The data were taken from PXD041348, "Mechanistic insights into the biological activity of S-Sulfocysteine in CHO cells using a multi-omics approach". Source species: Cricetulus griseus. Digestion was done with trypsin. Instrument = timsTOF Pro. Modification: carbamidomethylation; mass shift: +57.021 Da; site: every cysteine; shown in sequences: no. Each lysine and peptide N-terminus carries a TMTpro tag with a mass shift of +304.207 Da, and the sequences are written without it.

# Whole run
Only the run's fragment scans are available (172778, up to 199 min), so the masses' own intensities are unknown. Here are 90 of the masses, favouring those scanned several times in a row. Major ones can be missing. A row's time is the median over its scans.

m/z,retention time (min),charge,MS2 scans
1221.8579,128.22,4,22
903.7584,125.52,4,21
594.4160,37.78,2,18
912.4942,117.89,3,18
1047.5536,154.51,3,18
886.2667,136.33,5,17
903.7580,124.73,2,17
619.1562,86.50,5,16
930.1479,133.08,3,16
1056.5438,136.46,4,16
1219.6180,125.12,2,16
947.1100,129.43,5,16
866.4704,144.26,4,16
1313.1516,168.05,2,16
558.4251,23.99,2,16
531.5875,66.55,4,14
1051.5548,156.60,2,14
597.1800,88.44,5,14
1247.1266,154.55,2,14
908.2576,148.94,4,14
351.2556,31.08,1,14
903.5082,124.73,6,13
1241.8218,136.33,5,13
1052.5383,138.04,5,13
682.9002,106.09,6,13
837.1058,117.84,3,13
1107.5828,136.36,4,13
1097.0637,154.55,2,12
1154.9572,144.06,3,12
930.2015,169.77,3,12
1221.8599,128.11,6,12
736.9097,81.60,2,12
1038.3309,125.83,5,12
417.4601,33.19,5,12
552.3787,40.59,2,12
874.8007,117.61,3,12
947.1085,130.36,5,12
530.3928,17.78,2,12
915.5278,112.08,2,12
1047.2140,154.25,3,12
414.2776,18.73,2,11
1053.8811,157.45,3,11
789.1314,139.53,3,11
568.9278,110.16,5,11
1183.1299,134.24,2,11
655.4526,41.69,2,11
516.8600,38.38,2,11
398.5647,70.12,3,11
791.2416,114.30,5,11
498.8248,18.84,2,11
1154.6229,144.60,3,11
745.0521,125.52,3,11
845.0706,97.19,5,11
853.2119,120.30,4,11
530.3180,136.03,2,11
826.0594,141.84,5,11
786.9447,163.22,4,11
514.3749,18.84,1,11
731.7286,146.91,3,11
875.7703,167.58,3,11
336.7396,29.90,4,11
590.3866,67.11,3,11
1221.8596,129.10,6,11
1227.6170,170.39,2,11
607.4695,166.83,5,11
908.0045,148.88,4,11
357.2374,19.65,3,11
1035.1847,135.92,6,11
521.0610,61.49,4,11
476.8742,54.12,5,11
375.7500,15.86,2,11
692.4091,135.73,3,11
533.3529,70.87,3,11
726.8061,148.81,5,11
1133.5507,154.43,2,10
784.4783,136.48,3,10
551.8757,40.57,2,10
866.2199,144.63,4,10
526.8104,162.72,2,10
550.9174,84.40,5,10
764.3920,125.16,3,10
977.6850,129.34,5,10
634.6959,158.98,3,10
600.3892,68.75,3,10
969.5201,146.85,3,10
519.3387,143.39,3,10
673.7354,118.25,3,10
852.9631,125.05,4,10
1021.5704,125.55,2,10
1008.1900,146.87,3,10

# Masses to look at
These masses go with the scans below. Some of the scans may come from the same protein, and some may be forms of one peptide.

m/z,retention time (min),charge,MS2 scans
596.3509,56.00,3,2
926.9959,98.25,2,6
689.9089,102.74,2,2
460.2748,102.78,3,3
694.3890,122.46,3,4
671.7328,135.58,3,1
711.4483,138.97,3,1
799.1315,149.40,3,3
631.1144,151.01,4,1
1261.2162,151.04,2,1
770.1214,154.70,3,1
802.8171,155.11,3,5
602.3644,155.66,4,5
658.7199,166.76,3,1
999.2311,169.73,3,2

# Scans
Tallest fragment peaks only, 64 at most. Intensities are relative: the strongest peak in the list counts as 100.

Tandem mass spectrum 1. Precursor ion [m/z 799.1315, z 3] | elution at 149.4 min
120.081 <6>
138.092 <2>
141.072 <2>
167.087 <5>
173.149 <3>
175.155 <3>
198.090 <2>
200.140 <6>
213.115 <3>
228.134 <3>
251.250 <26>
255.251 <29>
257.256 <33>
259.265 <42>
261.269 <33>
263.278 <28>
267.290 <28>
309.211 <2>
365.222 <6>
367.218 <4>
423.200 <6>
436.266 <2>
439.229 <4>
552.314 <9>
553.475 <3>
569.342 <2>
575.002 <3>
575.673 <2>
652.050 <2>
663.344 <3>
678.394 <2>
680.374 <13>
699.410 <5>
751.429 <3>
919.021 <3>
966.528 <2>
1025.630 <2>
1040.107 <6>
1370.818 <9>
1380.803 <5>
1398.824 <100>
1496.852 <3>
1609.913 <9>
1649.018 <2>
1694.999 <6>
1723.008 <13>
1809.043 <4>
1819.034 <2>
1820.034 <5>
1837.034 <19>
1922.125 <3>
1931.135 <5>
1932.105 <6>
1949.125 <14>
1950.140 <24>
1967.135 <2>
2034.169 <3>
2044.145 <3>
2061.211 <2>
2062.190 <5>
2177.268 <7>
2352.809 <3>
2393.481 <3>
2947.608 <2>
Fragment ions:
b_4	751.43
b_6	966.53
b_7	1398.82
b_9	1609.91
b_10	1723.01
b_11	1837.03
b_11^2+	919.02
b_12	1950.14
b_14	2177.27
b_7-H2O	1380.80
b_11-H2O	1819.03
b_11-NH3	1820.03
b_12-H2O	1932.11
a_10	1695.00
a_11	1809.04
a_12	1922.13
internal PNLN	439.23
internal PNLNL	552.31
internal PNLNLQ	680.37
imm. F	120.08
ID: IFDANTKPNLNLQVLS [0.98]
Protein: UDP-glucose 6-dehydrogenase (LOC100770435, A0A8C2MC28)

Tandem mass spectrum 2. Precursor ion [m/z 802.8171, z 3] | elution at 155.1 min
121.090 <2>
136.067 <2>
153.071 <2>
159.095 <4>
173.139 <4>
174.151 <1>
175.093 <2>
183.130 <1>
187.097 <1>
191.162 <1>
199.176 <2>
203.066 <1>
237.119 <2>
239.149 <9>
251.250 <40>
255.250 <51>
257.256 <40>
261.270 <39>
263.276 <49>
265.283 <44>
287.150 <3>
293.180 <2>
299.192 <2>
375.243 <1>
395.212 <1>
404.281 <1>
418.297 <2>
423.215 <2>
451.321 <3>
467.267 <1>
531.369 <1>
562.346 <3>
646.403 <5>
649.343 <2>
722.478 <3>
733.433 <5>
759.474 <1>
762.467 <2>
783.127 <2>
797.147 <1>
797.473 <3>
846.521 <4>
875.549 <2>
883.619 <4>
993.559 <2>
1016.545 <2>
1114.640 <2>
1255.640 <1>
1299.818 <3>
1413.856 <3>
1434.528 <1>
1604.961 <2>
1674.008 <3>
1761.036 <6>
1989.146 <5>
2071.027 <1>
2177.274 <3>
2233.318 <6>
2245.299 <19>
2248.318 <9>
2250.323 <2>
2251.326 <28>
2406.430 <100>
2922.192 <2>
Fragment ions:
y_1	451.32
y_2	883.62
y_6	1299.82
y_7	1413.86
y_9	1674.01
y_10	1761.04
y_12	1989.15
b_1	418.30
b_3	646.40
b_4	733.43
b_5	846.52
precursor-NH3^3+	797.15
precursor	2406.43
ID: IIDSLFNTVTDKK [0.90]
Protein: UDP-glucose 6-dehydrogenase (LOC100770435, A0A8C2MC28)

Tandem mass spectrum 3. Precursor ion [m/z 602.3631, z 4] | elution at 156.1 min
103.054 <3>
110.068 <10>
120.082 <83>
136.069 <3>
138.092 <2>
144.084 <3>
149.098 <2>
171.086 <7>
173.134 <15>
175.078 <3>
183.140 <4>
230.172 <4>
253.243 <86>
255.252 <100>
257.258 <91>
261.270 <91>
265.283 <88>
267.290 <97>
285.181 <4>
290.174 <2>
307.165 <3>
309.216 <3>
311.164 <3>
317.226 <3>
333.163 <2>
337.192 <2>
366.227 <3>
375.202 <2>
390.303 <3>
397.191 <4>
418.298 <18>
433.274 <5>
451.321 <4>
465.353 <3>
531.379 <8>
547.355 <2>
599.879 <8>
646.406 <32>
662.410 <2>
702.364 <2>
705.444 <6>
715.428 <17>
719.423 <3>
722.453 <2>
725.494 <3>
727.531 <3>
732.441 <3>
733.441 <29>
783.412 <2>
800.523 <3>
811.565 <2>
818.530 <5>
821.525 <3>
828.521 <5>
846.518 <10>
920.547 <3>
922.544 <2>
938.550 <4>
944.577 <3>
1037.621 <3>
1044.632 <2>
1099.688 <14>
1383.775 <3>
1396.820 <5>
Same neutral mass as scan 2, in a different charge state. Recurring here: scan 2's b_1, b_3, b_4, b_5 and y_1.
Fragment ions:
y_1	451.32
y_4	1099.69
y_5^2+	599.88
y_11^2+	938.55
b_1	418.30
b_2	531.38
b_3	646.41
b_4	733.44
b_5	846.52
y_7-NH3	1396.82
b_4-H2O	715.43
b_5-H2O	828.52
a_1	390.30
a_4	705.44
a_5	818.53
internal LFN	375.20
imm. F	120.08
ID: IIDSLFNTVTDKK [0.99]
Protein: UDP-glucose 6-dehydrogenase (LOC100770435, A0A8C2MC28)

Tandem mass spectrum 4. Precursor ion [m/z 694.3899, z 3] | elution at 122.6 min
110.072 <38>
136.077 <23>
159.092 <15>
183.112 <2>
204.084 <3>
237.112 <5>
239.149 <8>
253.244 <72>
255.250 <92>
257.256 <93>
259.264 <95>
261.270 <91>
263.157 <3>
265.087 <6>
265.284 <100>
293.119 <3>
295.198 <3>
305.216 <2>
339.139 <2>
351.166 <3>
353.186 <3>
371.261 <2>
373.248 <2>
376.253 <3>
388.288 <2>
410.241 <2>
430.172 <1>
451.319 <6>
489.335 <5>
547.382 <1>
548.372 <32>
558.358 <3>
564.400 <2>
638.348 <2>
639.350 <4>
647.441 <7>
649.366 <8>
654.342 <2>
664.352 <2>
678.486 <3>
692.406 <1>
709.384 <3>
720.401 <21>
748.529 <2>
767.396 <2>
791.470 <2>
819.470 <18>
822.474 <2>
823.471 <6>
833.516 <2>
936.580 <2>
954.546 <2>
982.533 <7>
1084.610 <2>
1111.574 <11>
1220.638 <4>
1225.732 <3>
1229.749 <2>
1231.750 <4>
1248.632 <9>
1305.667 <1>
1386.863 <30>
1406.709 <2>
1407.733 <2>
Fragment ions:
y_1	451.32
y_2	548.37
y_3	647.44
y_4	833.52
b_1	376.25
b_2	489.34
b_3	649.37
b_4	720.40
b_5	819.47
b_6	982.53
b_7	1111.57
b_8	1248.63
b_10^2+	767.40
a_4	692.41
a_5	791.47
a_8	1220.64
internal YEH	430.17
imm. H	110.07
imm. Y	136.08
imm. W	159.09
cleaved tag	305.22
ID: ALCAVYEHWVPK [0.99]
Protein: UDP-glucose 6-dehydrogenase (LOC100770435, A0A8C2MC28)

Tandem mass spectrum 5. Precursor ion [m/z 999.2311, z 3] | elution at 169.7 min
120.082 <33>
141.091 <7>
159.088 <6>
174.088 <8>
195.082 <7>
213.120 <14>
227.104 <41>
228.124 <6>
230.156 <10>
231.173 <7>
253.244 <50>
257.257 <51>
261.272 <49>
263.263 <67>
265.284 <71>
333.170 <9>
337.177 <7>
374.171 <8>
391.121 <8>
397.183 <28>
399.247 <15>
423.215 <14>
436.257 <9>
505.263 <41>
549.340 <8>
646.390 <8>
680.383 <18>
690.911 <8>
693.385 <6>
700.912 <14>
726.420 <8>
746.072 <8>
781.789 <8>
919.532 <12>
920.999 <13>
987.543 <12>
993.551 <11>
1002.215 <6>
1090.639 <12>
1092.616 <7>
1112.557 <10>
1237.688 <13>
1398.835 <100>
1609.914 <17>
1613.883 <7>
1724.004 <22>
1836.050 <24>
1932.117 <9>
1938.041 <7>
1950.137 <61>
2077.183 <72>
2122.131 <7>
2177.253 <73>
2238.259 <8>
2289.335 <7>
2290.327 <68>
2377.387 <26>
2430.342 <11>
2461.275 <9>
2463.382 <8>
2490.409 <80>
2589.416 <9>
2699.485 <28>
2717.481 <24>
Fragment ions:
y_4	505.26
b_3	680.38
b_7	1398.84
b_9	1609.91
b_12	1950.14
b_14	2177.25
b_15	2290.33
b_16	2377.39
b_19	2717.48
b_7-H2O^2+	690.91
b_12-H2O	1932.12
b_17-NH3^2+	1237.69
b_19-H2O	2699.49
precursor-NH3^3+	993.55
internal PEF	374.17
imm. F	120.08
ID: IFDANTKPNLNLQVLSNPEFL [0.40]
Protein: UDP-glucose 6-dehydrogenase (LOC100770435, A0A8C2MC28), if the peptide is right

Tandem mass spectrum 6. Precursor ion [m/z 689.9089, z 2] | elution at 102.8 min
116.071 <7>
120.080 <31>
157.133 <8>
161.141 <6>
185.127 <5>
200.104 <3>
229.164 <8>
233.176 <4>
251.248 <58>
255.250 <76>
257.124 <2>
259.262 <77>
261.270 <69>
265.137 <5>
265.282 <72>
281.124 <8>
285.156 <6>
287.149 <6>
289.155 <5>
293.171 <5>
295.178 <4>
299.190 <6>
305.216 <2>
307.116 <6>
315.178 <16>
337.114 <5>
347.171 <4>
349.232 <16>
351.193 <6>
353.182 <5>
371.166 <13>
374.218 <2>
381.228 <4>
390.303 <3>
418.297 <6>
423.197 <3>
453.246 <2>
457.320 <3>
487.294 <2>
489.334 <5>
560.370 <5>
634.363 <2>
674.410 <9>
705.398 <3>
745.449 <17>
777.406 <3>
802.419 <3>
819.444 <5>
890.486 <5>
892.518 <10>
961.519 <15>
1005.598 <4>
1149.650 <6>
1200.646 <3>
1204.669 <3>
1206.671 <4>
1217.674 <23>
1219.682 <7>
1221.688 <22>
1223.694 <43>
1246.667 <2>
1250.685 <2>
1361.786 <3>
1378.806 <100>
Fragment ions:
y_3	374.22
y_4	487.29
y_5	634.36
y_6	705.40
y_7	819.44
y_8	890.49
y_9	961.52
b_1	418.30
b_2	489.33
b_3	560.37
b_4	674.41
b_5	745.45
b_6	892.52
b_7	1005.60
y_7-NH3	802.42
a_1	390.30
precursor	1378.81
imm. F	120.08
ID: LAANAFLAQR [0.90]
Protein: UDP-glucose 6-dehydrogenase (LOC100770435, A0A8C2MC28)

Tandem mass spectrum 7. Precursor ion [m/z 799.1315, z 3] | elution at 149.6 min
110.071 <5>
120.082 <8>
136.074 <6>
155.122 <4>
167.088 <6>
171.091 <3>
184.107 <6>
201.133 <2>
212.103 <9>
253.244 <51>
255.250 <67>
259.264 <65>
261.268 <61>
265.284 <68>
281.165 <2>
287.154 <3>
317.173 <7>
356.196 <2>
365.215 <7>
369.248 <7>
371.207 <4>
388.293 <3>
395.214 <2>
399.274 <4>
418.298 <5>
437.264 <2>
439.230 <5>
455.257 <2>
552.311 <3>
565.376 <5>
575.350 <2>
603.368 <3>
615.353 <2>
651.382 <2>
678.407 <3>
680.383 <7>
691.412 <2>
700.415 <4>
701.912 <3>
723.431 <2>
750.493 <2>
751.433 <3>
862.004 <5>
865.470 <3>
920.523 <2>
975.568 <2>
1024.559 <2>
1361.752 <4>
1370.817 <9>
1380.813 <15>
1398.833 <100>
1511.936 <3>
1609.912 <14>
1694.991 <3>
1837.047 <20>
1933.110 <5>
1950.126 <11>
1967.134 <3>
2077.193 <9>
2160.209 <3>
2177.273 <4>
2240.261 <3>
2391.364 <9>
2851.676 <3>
The same precursor as scan 1 and at about the same time. Recurring here: that scan's b_4, b_7, b_9, b_11, b_12 and b_14.
Fragment ions:
b_1	418.30
b_2	565.38
b_3	680.38
b_4	751.43
b_5	865.47
b_7	1398.83
b_9	1609.91
b_10^2+	862.00
b_11	1837.05
b_12	1950.13
b_12^2+	975.57
b_14	2177.27
b_7-H2O	1380.81
b_7-NH3^2+	691.41
b_12-NH3	1933.11
b_14-NH3	2160.21
a_4	723.43
internal PNLN	439.23
internal PNLNL	552.31
imm. F	120.08
ID: IFDANTKPNLNLQVLS [0.99]
Protein: UDP-glucose 6-dehydrogenase (LOC100770435, A0A8C2MC28)

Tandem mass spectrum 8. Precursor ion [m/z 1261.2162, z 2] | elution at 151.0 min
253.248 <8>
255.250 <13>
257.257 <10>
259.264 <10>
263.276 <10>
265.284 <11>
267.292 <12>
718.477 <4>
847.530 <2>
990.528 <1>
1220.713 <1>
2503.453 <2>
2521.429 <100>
Fragment ions:
y_4	718.48
y_5	847.53
y_8	1220.71
b_6	990.53
precursor	2521.43
ID: INAWNSPTLPIYEPGLK [0.90]
Protein: UDP-glucose 6-dehydrogenase (LOC100770435, A0A8C2MC28)

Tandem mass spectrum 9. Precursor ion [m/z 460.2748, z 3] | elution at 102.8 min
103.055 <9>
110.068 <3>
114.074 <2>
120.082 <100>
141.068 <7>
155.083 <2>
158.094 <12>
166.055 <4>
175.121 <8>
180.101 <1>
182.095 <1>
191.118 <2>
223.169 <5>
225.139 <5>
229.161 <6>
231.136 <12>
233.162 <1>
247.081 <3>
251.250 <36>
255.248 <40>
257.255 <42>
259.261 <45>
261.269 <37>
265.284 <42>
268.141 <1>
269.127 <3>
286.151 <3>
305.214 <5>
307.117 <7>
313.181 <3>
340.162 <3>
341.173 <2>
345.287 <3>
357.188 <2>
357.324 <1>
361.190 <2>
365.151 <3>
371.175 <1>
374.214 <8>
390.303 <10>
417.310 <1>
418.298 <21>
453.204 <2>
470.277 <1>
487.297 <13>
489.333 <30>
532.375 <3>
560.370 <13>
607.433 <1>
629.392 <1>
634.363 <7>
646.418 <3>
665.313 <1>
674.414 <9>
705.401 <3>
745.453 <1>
Same neutral mass as scan 6, in a different charge state and at about the same time. Recurring here: scan 6's b_2, b_3, b_4, b_5, y_3, y_4, y_5 and y_6.
Fragment ions:
y_1	175.12
y_3	374.21
y_4	487.30
y_5	634.36
y_6	705.40
b_1	418.30
b_2	489.33
b_3	560.37
b_4	674.41
b_5	745.45
y_1-NH3	158.09
y_2-NH3	286.15
y_3-NH3	357.19
y_4-NH3	470.28
a_1	390.30
a_3	532.38
a_4	646.42
imm. F	120.08
cleaved tag	305.21
ID: LAANAFLAQR [0.99]
Protein: UDP-glucose 6-dehydrogenase (LOC100770435, A0A8C2MC28)

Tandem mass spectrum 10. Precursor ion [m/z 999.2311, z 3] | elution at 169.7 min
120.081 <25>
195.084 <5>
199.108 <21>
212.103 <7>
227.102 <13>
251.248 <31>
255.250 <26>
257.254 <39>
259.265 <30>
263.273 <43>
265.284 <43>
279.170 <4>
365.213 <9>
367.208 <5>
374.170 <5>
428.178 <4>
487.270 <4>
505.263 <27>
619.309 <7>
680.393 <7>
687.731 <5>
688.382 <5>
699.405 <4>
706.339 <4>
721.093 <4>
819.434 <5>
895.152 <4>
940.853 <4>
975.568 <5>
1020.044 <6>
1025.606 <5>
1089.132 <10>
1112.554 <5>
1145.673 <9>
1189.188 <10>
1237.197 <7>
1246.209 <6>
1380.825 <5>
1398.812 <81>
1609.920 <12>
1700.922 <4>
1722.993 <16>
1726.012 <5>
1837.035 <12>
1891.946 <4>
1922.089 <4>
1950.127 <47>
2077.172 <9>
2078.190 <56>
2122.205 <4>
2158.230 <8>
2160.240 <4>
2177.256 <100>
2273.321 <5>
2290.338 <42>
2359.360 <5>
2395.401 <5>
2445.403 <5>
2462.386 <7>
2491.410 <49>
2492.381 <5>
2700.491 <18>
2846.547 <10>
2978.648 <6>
Relative to scan 1, the neutral mass is about 600.30 Da heavier. Shared peaks include that scan's b_7, b_9, b_10, b_11, b_12 and b_14.
Fragment ions:
y_2	279.17
y_4	505.26
y_5	619.31
y_6	706.34
b_3	680.39
b_7	1398.81
b_9	1609.92
b_10	1722.99
b_11	1837.04
b_12	1950.13
b_12^2+	975.57
b_13	2078.19
b_14	2177.26
b_14^2+	1089.13
b_15	2290.34
b_15^2+	1145.67
b_16^2+	1189.19
b_17	2491.41
b_17^2+	1246.21
b_14-NH3	2160.24
b_15-NH3	2273.32
b_16-H2O	2359.36
b_17-H2O^2+	1237.20
b_19-NH3	2700.49
b_20-H2O	2846.55
internal PE-CO	199.11
internal PN	212.10
internal PE	227.10
internal PEF	374.17
internal SNPE	428.18
imm. F	120.08
ID: IFDANTKPNLNLQVLSNPEFL [0.99]
Protein: UDP-glucose 6-dehydrogenase (LOC100770435, A0A8C2MC28)

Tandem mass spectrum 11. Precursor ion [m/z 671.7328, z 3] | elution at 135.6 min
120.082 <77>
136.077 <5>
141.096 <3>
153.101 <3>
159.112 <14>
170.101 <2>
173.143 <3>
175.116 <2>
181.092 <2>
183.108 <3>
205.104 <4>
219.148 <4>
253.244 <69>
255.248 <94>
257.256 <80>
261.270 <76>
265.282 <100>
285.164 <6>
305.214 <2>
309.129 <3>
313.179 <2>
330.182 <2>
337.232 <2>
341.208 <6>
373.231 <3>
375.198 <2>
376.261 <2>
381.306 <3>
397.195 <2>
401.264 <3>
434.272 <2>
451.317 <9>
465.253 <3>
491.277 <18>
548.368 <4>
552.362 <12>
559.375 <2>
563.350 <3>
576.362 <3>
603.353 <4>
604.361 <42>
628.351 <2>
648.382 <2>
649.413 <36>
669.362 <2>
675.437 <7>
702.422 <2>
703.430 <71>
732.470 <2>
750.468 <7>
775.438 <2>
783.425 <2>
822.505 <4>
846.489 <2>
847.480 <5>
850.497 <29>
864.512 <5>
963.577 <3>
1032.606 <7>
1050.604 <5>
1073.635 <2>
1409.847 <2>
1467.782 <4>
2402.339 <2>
Fragment ions:
y_1	451.32
y_2	552.36
y_3	649.41
y_4	750.47
y_5	864.51
y_10	1409.85
b_2	491.28
b_3	604.36
b_4	703.43
b_5	850.50
b_6	963.58
b_7	1050.60
y_4-H2O	732.47
y_5-H2O	846.49
y_5-NH3	847.48
b_7-H2O	1032.61
a_3	576.36
a_4	675.44
a_5	822.51
imm. F	120.08
cleaved tag	305.21
ID: ADLVFISVNTPTK [0.99]
Protein: UDP-glucose 6-dehydrogenase (LOC100770435, A0A8C2MC28)

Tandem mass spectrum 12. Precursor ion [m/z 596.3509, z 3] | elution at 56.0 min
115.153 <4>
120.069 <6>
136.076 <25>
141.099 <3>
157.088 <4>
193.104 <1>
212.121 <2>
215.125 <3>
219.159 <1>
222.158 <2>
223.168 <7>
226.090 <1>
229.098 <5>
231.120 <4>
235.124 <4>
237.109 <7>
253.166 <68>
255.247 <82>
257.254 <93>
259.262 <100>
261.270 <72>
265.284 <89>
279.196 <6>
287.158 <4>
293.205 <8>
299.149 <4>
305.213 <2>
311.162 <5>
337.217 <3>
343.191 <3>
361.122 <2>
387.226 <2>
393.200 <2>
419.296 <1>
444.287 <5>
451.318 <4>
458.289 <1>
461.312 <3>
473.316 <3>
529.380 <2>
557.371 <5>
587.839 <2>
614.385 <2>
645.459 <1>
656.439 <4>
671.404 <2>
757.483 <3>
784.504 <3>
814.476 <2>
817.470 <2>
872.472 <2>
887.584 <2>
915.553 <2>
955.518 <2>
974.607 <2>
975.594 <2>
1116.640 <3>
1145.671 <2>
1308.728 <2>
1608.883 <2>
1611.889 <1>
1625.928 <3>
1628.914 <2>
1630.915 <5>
Fragment ions:
y_1	451.32
y_2	614.39
y_3	671.40
y_5	872.47
b_1	461.31
b_5	915.55
b_5^2+	458.29
b_7	1116.64
y_9-H2O	1308.73
b_2-NH3	557.37
b_3-NH3	656.44
b_4-NH3	784.50
imm. Y	136.08
cleaved tag	305.21
ID: RIVQNSNGYK [0.90]
Protein: UDP-glucose 6-dehydrogenase (LOC100770435, A0A8C2MC28)

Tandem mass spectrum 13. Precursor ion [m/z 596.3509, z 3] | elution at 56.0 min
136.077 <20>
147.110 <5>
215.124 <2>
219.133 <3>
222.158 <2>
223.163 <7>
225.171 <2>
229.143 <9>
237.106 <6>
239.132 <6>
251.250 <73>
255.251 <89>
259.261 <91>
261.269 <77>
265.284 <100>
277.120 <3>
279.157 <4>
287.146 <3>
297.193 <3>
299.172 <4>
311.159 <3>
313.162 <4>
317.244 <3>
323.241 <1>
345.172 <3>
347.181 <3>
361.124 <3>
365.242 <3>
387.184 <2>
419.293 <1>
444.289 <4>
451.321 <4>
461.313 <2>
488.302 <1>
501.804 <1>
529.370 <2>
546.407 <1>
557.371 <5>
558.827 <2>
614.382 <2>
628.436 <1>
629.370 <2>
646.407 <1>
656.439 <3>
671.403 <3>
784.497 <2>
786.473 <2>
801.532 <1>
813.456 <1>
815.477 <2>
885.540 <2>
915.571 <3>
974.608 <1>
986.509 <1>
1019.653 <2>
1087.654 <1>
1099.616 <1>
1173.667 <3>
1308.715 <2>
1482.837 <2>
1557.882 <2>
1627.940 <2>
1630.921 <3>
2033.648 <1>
The same precursor as scan 12 and at about the same time. Shared peaks include that scan's b_1, b_5, y_1, y_2 and y_3.
Fragment ions:
y_1	451.32
y_2	614.38
y_3	671.40
y_6	986.51
b_1	461.31
b_4	801.53
b_5	915.57
b_6^2+	501.80
b_7^2+	558.83
b_8	1173.67
y_9-H2O	1308.72
b_2-NH3	557.37
b_3-NH3	656.44
b_4-NH3	784.50
b_7-NH3	1099.62
a_2	546.41
imm. Y	136.08
ID: RIVQNSNGYK [0.90]
Protein: UDP-glucose 6-dehydrogenase (LOC100770435, A0A8C2MC28)

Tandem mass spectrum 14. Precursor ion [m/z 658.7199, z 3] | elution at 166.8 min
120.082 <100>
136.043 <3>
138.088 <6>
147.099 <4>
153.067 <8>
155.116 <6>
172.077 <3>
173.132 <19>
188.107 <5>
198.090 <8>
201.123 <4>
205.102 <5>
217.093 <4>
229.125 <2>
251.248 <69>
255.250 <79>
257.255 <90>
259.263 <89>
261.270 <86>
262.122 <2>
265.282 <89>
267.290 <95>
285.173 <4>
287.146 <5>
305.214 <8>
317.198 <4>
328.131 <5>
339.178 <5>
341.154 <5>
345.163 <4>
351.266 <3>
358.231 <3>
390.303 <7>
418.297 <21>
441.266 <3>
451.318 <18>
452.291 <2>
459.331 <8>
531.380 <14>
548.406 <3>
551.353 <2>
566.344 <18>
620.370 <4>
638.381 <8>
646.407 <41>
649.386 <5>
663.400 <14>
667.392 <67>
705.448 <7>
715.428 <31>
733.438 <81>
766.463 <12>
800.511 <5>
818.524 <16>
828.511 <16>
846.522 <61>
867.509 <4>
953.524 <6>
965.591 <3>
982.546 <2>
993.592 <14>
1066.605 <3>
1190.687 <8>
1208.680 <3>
Compared with scan 3, the neutral mass is about 432.29 Da lighter. Shared peaks include scan 3's b_1, b_2, b_3, b_4, b_5 and y_1. Moved by the same mass: that scan's y_4 to 667.39 (y_3 here).
Fragment ions:
y_1	451.32
y_2	566.34
y_3	667.39
y_4	766.46
y_5	867.51
b_1	418.30
b_2	531.38
b_3	646.41
b_4	733.44
b_5	846.52
b_6	993.59
b_8	1208.68
y_3-H2O	649.39
b_4-H2O	715.43
b_5-H2O	828.51
a_1	390.30
a_4	705.45
a_5	818.52
a_6	965.59
imm. F	120.08
cleaved tag	305.21
ID: IIDSLFNTVTDK [0.99]
Protein: UDP-glucose 6-dehydrogenase (LOC100770435, A0A8C2MC28)

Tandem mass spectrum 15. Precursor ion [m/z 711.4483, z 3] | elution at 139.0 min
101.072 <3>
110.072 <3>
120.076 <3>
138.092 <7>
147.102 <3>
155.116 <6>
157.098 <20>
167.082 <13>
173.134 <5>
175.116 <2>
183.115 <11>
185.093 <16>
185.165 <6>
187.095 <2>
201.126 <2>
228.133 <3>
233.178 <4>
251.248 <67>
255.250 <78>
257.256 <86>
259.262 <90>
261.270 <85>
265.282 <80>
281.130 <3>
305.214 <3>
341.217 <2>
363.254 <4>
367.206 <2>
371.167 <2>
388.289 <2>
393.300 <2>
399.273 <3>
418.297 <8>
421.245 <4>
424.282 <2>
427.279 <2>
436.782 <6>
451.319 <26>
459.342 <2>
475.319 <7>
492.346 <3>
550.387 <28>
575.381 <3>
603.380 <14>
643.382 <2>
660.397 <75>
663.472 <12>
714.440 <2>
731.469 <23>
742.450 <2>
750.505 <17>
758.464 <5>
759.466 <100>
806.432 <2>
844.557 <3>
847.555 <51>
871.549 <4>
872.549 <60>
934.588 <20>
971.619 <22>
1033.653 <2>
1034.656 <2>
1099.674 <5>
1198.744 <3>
Fragment ions:
y_1	451.32
y_2	550.39
y_3	663.47
y_4	750.51
y_5	847.56
y_5^2+	424.28
y_6	934.59
y_7	1033.65
b_1	418.30
b_2	475.32
b_3	603.38
b_4	660.40
b_5	759.47
b_6	872.55
b_7	971.62
b_8	1099.67
b_9	1198.74
a_3	575.38
a_5	731.47
a_6	844.56
internal GV	157.10
internal SP-H2O	167.08
internal SP	185.09
internal VQ	228.13
internal LVQ	341.22
imm. Q	101.07
cleaved tag	305.21
y_7 isotope	1034.66
ID: LGQGVLVQVSPSLVK [0.99]
Protein: Exosome complex component RRP4 (Exosc2, A0A8C2M4Y0)

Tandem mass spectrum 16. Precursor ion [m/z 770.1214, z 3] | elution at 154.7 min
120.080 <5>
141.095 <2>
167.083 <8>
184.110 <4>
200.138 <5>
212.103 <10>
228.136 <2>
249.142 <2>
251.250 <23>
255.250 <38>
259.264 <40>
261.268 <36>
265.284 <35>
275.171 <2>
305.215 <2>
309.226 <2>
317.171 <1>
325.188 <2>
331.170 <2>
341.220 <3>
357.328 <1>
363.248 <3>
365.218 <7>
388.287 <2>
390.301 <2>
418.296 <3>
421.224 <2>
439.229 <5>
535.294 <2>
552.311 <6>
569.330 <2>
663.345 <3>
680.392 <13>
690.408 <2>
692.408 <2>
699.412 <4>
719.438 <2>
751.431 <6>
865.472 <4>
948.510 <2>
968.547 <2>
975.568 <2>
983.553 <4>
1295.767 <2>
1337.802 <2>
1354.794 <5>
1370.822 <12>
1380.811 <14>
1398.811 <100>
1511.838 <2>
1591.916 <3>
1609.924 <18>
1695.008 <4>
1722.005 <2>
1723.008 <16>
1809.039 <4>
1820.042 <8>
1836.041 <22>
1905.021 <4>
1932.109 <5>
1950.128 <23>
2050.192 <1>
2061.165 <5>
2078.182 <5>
Compared with scan 1, the neutral mass is about 87.03 Da lighter. Shared peaks include that scan's b_4, b_7, b_9, b_10 and b_12.
Fragment ions:
b_1	418.30
b_3	680.39
b_4	751.43
b_5	865.47
b_7	1398.81
b_9	1609.92
b_10	1723.01
b_12	1950.13
b_12^2+	975.57
b_13	2078.18
y_3-H2O	341.22
y_5-NH3	569.33
b_6-H2O	948.51
b_7-H2O	1380.81
b_9-H2O	1591.92
b_12-H2O	1932.11
b_13-NH3	2061.17
a_1	390.30
a_7	1370.82
a_10	1695.01
a_13	2050.19
internal NL-CO	200.14
internal PN	212.10
internal NL	228.14
internal PNL	325.19
internal PNLN	439.23
internal PNLNL	552.31
internal ANTK	719.44
imm. F	120.08
cleaved tag	305.22
ID: IFDANTKPNLNLQVL [0.99]
Protein: UDP-glucose 6-dehydrogenase (LOC100770435, A0A8C2MC28)

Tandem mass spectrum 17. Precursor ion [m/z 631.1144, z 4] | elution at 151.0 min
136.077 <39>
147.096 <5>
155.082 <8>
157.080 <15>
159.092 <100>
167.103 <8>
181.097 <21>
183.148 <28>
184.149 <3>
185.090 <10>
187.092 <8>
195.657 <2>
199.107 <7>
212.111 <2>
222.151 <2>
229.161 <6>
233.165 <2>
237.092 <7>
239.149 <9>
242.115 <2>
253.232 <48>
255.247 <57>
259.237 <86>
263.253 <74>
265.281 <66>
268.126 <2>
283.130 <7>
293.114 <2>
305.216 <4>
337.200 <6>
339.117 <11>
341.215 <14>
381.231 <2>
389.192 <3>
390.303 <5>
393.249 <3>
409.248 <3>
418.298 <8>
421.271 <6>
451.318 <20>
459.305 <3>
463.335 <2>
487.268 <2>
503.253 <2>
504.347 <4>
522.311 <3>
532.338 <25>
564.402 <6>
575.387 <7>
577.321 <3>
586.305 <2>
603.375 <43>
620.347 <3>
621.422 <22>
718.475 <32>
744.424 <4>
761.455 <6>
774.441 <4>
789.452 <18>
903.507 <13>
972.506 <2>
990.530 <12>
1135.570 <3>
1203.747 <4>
Fragment ions:
y_1	451.32
y_2	564.40
y_3	621.42
y_4	718.48
b_1	418.30
b_2	532.34
b_3	603.38
b_4	789.45
b_6	990.53
a_1	390.30
a_2	504.35
a_3	575.39
a_4	761.46
imm. Y	136.08
imm. W	159.09
ID: INAWNSPTLPIYEPGLK [0.99]
Protein: UDP-glucose 6-dehydrogenase (LOC100770435, A0A8C2MC28)

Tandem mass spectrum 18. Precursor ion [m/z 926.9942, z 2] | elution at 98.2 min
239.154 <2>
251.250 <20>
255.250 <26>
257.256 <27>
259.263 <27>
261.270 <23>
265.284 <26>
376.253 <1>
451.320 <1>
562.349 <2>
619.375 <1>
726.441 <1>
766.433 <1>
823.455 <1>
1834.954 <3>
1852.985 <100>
Fragment ions:
y_1	451.32
y_3	726.44
b_1	376.25
b_3	562.35
b_4	619.38
b_5	766.43
b_6	823.46
precursor	1852.99
ID: ASVGFGGSCFQK [0.90]
Protein: UDP-glucose 6-dehydrogenase (LOC100770435, A0A8C2MC28)

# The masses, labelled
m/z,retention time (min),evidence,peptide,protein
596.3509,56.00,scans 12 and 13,RIVQNSNGYK,UDP-glucose 6-dehydrogenase (A0A8C2MC28)
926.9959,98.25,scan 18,ASVGFGGSCFQK,UDP-glucose 6-dehydrogenase (A0A8C2MC28)
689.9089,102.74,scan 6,LAANAFLAQR,UDP-glucose 6-dehydrogenase (A0A8C2MC28)
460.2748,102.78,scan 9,LAANAFLAQR,UDP-glucose 6-dehydrogenase (A0A8C2MC28)
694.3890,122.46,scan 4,ALCAVYEHWVPK,UDP-glucose 6-dehydrogenase (A0A8C2MC28)
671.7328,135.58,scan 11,ADLVFISVNTPTK,UDP-glucose 6-dehydrogenase (A0A8C2MC28)
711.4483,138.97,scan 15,LGQGVLVQVSPSLVK,Exosc2
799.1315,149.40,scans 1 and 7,IFDANTKPNLNLQVLS,UDP-glucose 6-dehydrogenase (A0A8C2MC28)
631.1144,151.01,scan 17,INAWNSPTLPIYEPGLK,UDP-glucose 6-dehydrogenase (A0A8C2MC28)
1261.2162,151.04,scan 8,INAWNSPTLPIYEPGLK,UDP-glucose 6-dehydrogenase (A0A8C2MC28)
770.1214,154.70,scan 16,IFDANTKPNLNLQVL,UDP-glucose 6-dehydrogenase (A0A8C2MC28)
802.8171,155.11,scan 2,IIDSLFNTVTDKK,UDP-glucose 6-dehydrogenase (A0A8C2MC28)
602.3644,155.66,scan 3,IIDSLFNTVTDKK,UDP-glucose 6-dehydrogenase (A0A8C2MC28)
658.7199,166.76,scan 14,IIDSLFNTVTDK,UDP-glucose 6-dehydrogenase (A0A8C2MC28)
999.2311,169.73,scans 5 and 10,IFDANTKPNLNLQVLSNPEFL,UDP-glucose 6-dehydrogenase (A0A8C2MC28)

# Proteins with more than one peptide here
- Scans 1, 2, 3, 4, 6, 7, 8, 9, 10, 11, 12, 13, 14, 16, 17 and 18: 11 peptides of UDP-glucose 6-dehydrogenase (LOC100770435, A0A8C2MC28). These scans cover residues 42-58, 82-94, 115-124, 143-163, 194-205, 221-230, 268-279 and 318-330 of its 493 residues. Scan 5 may belong here too.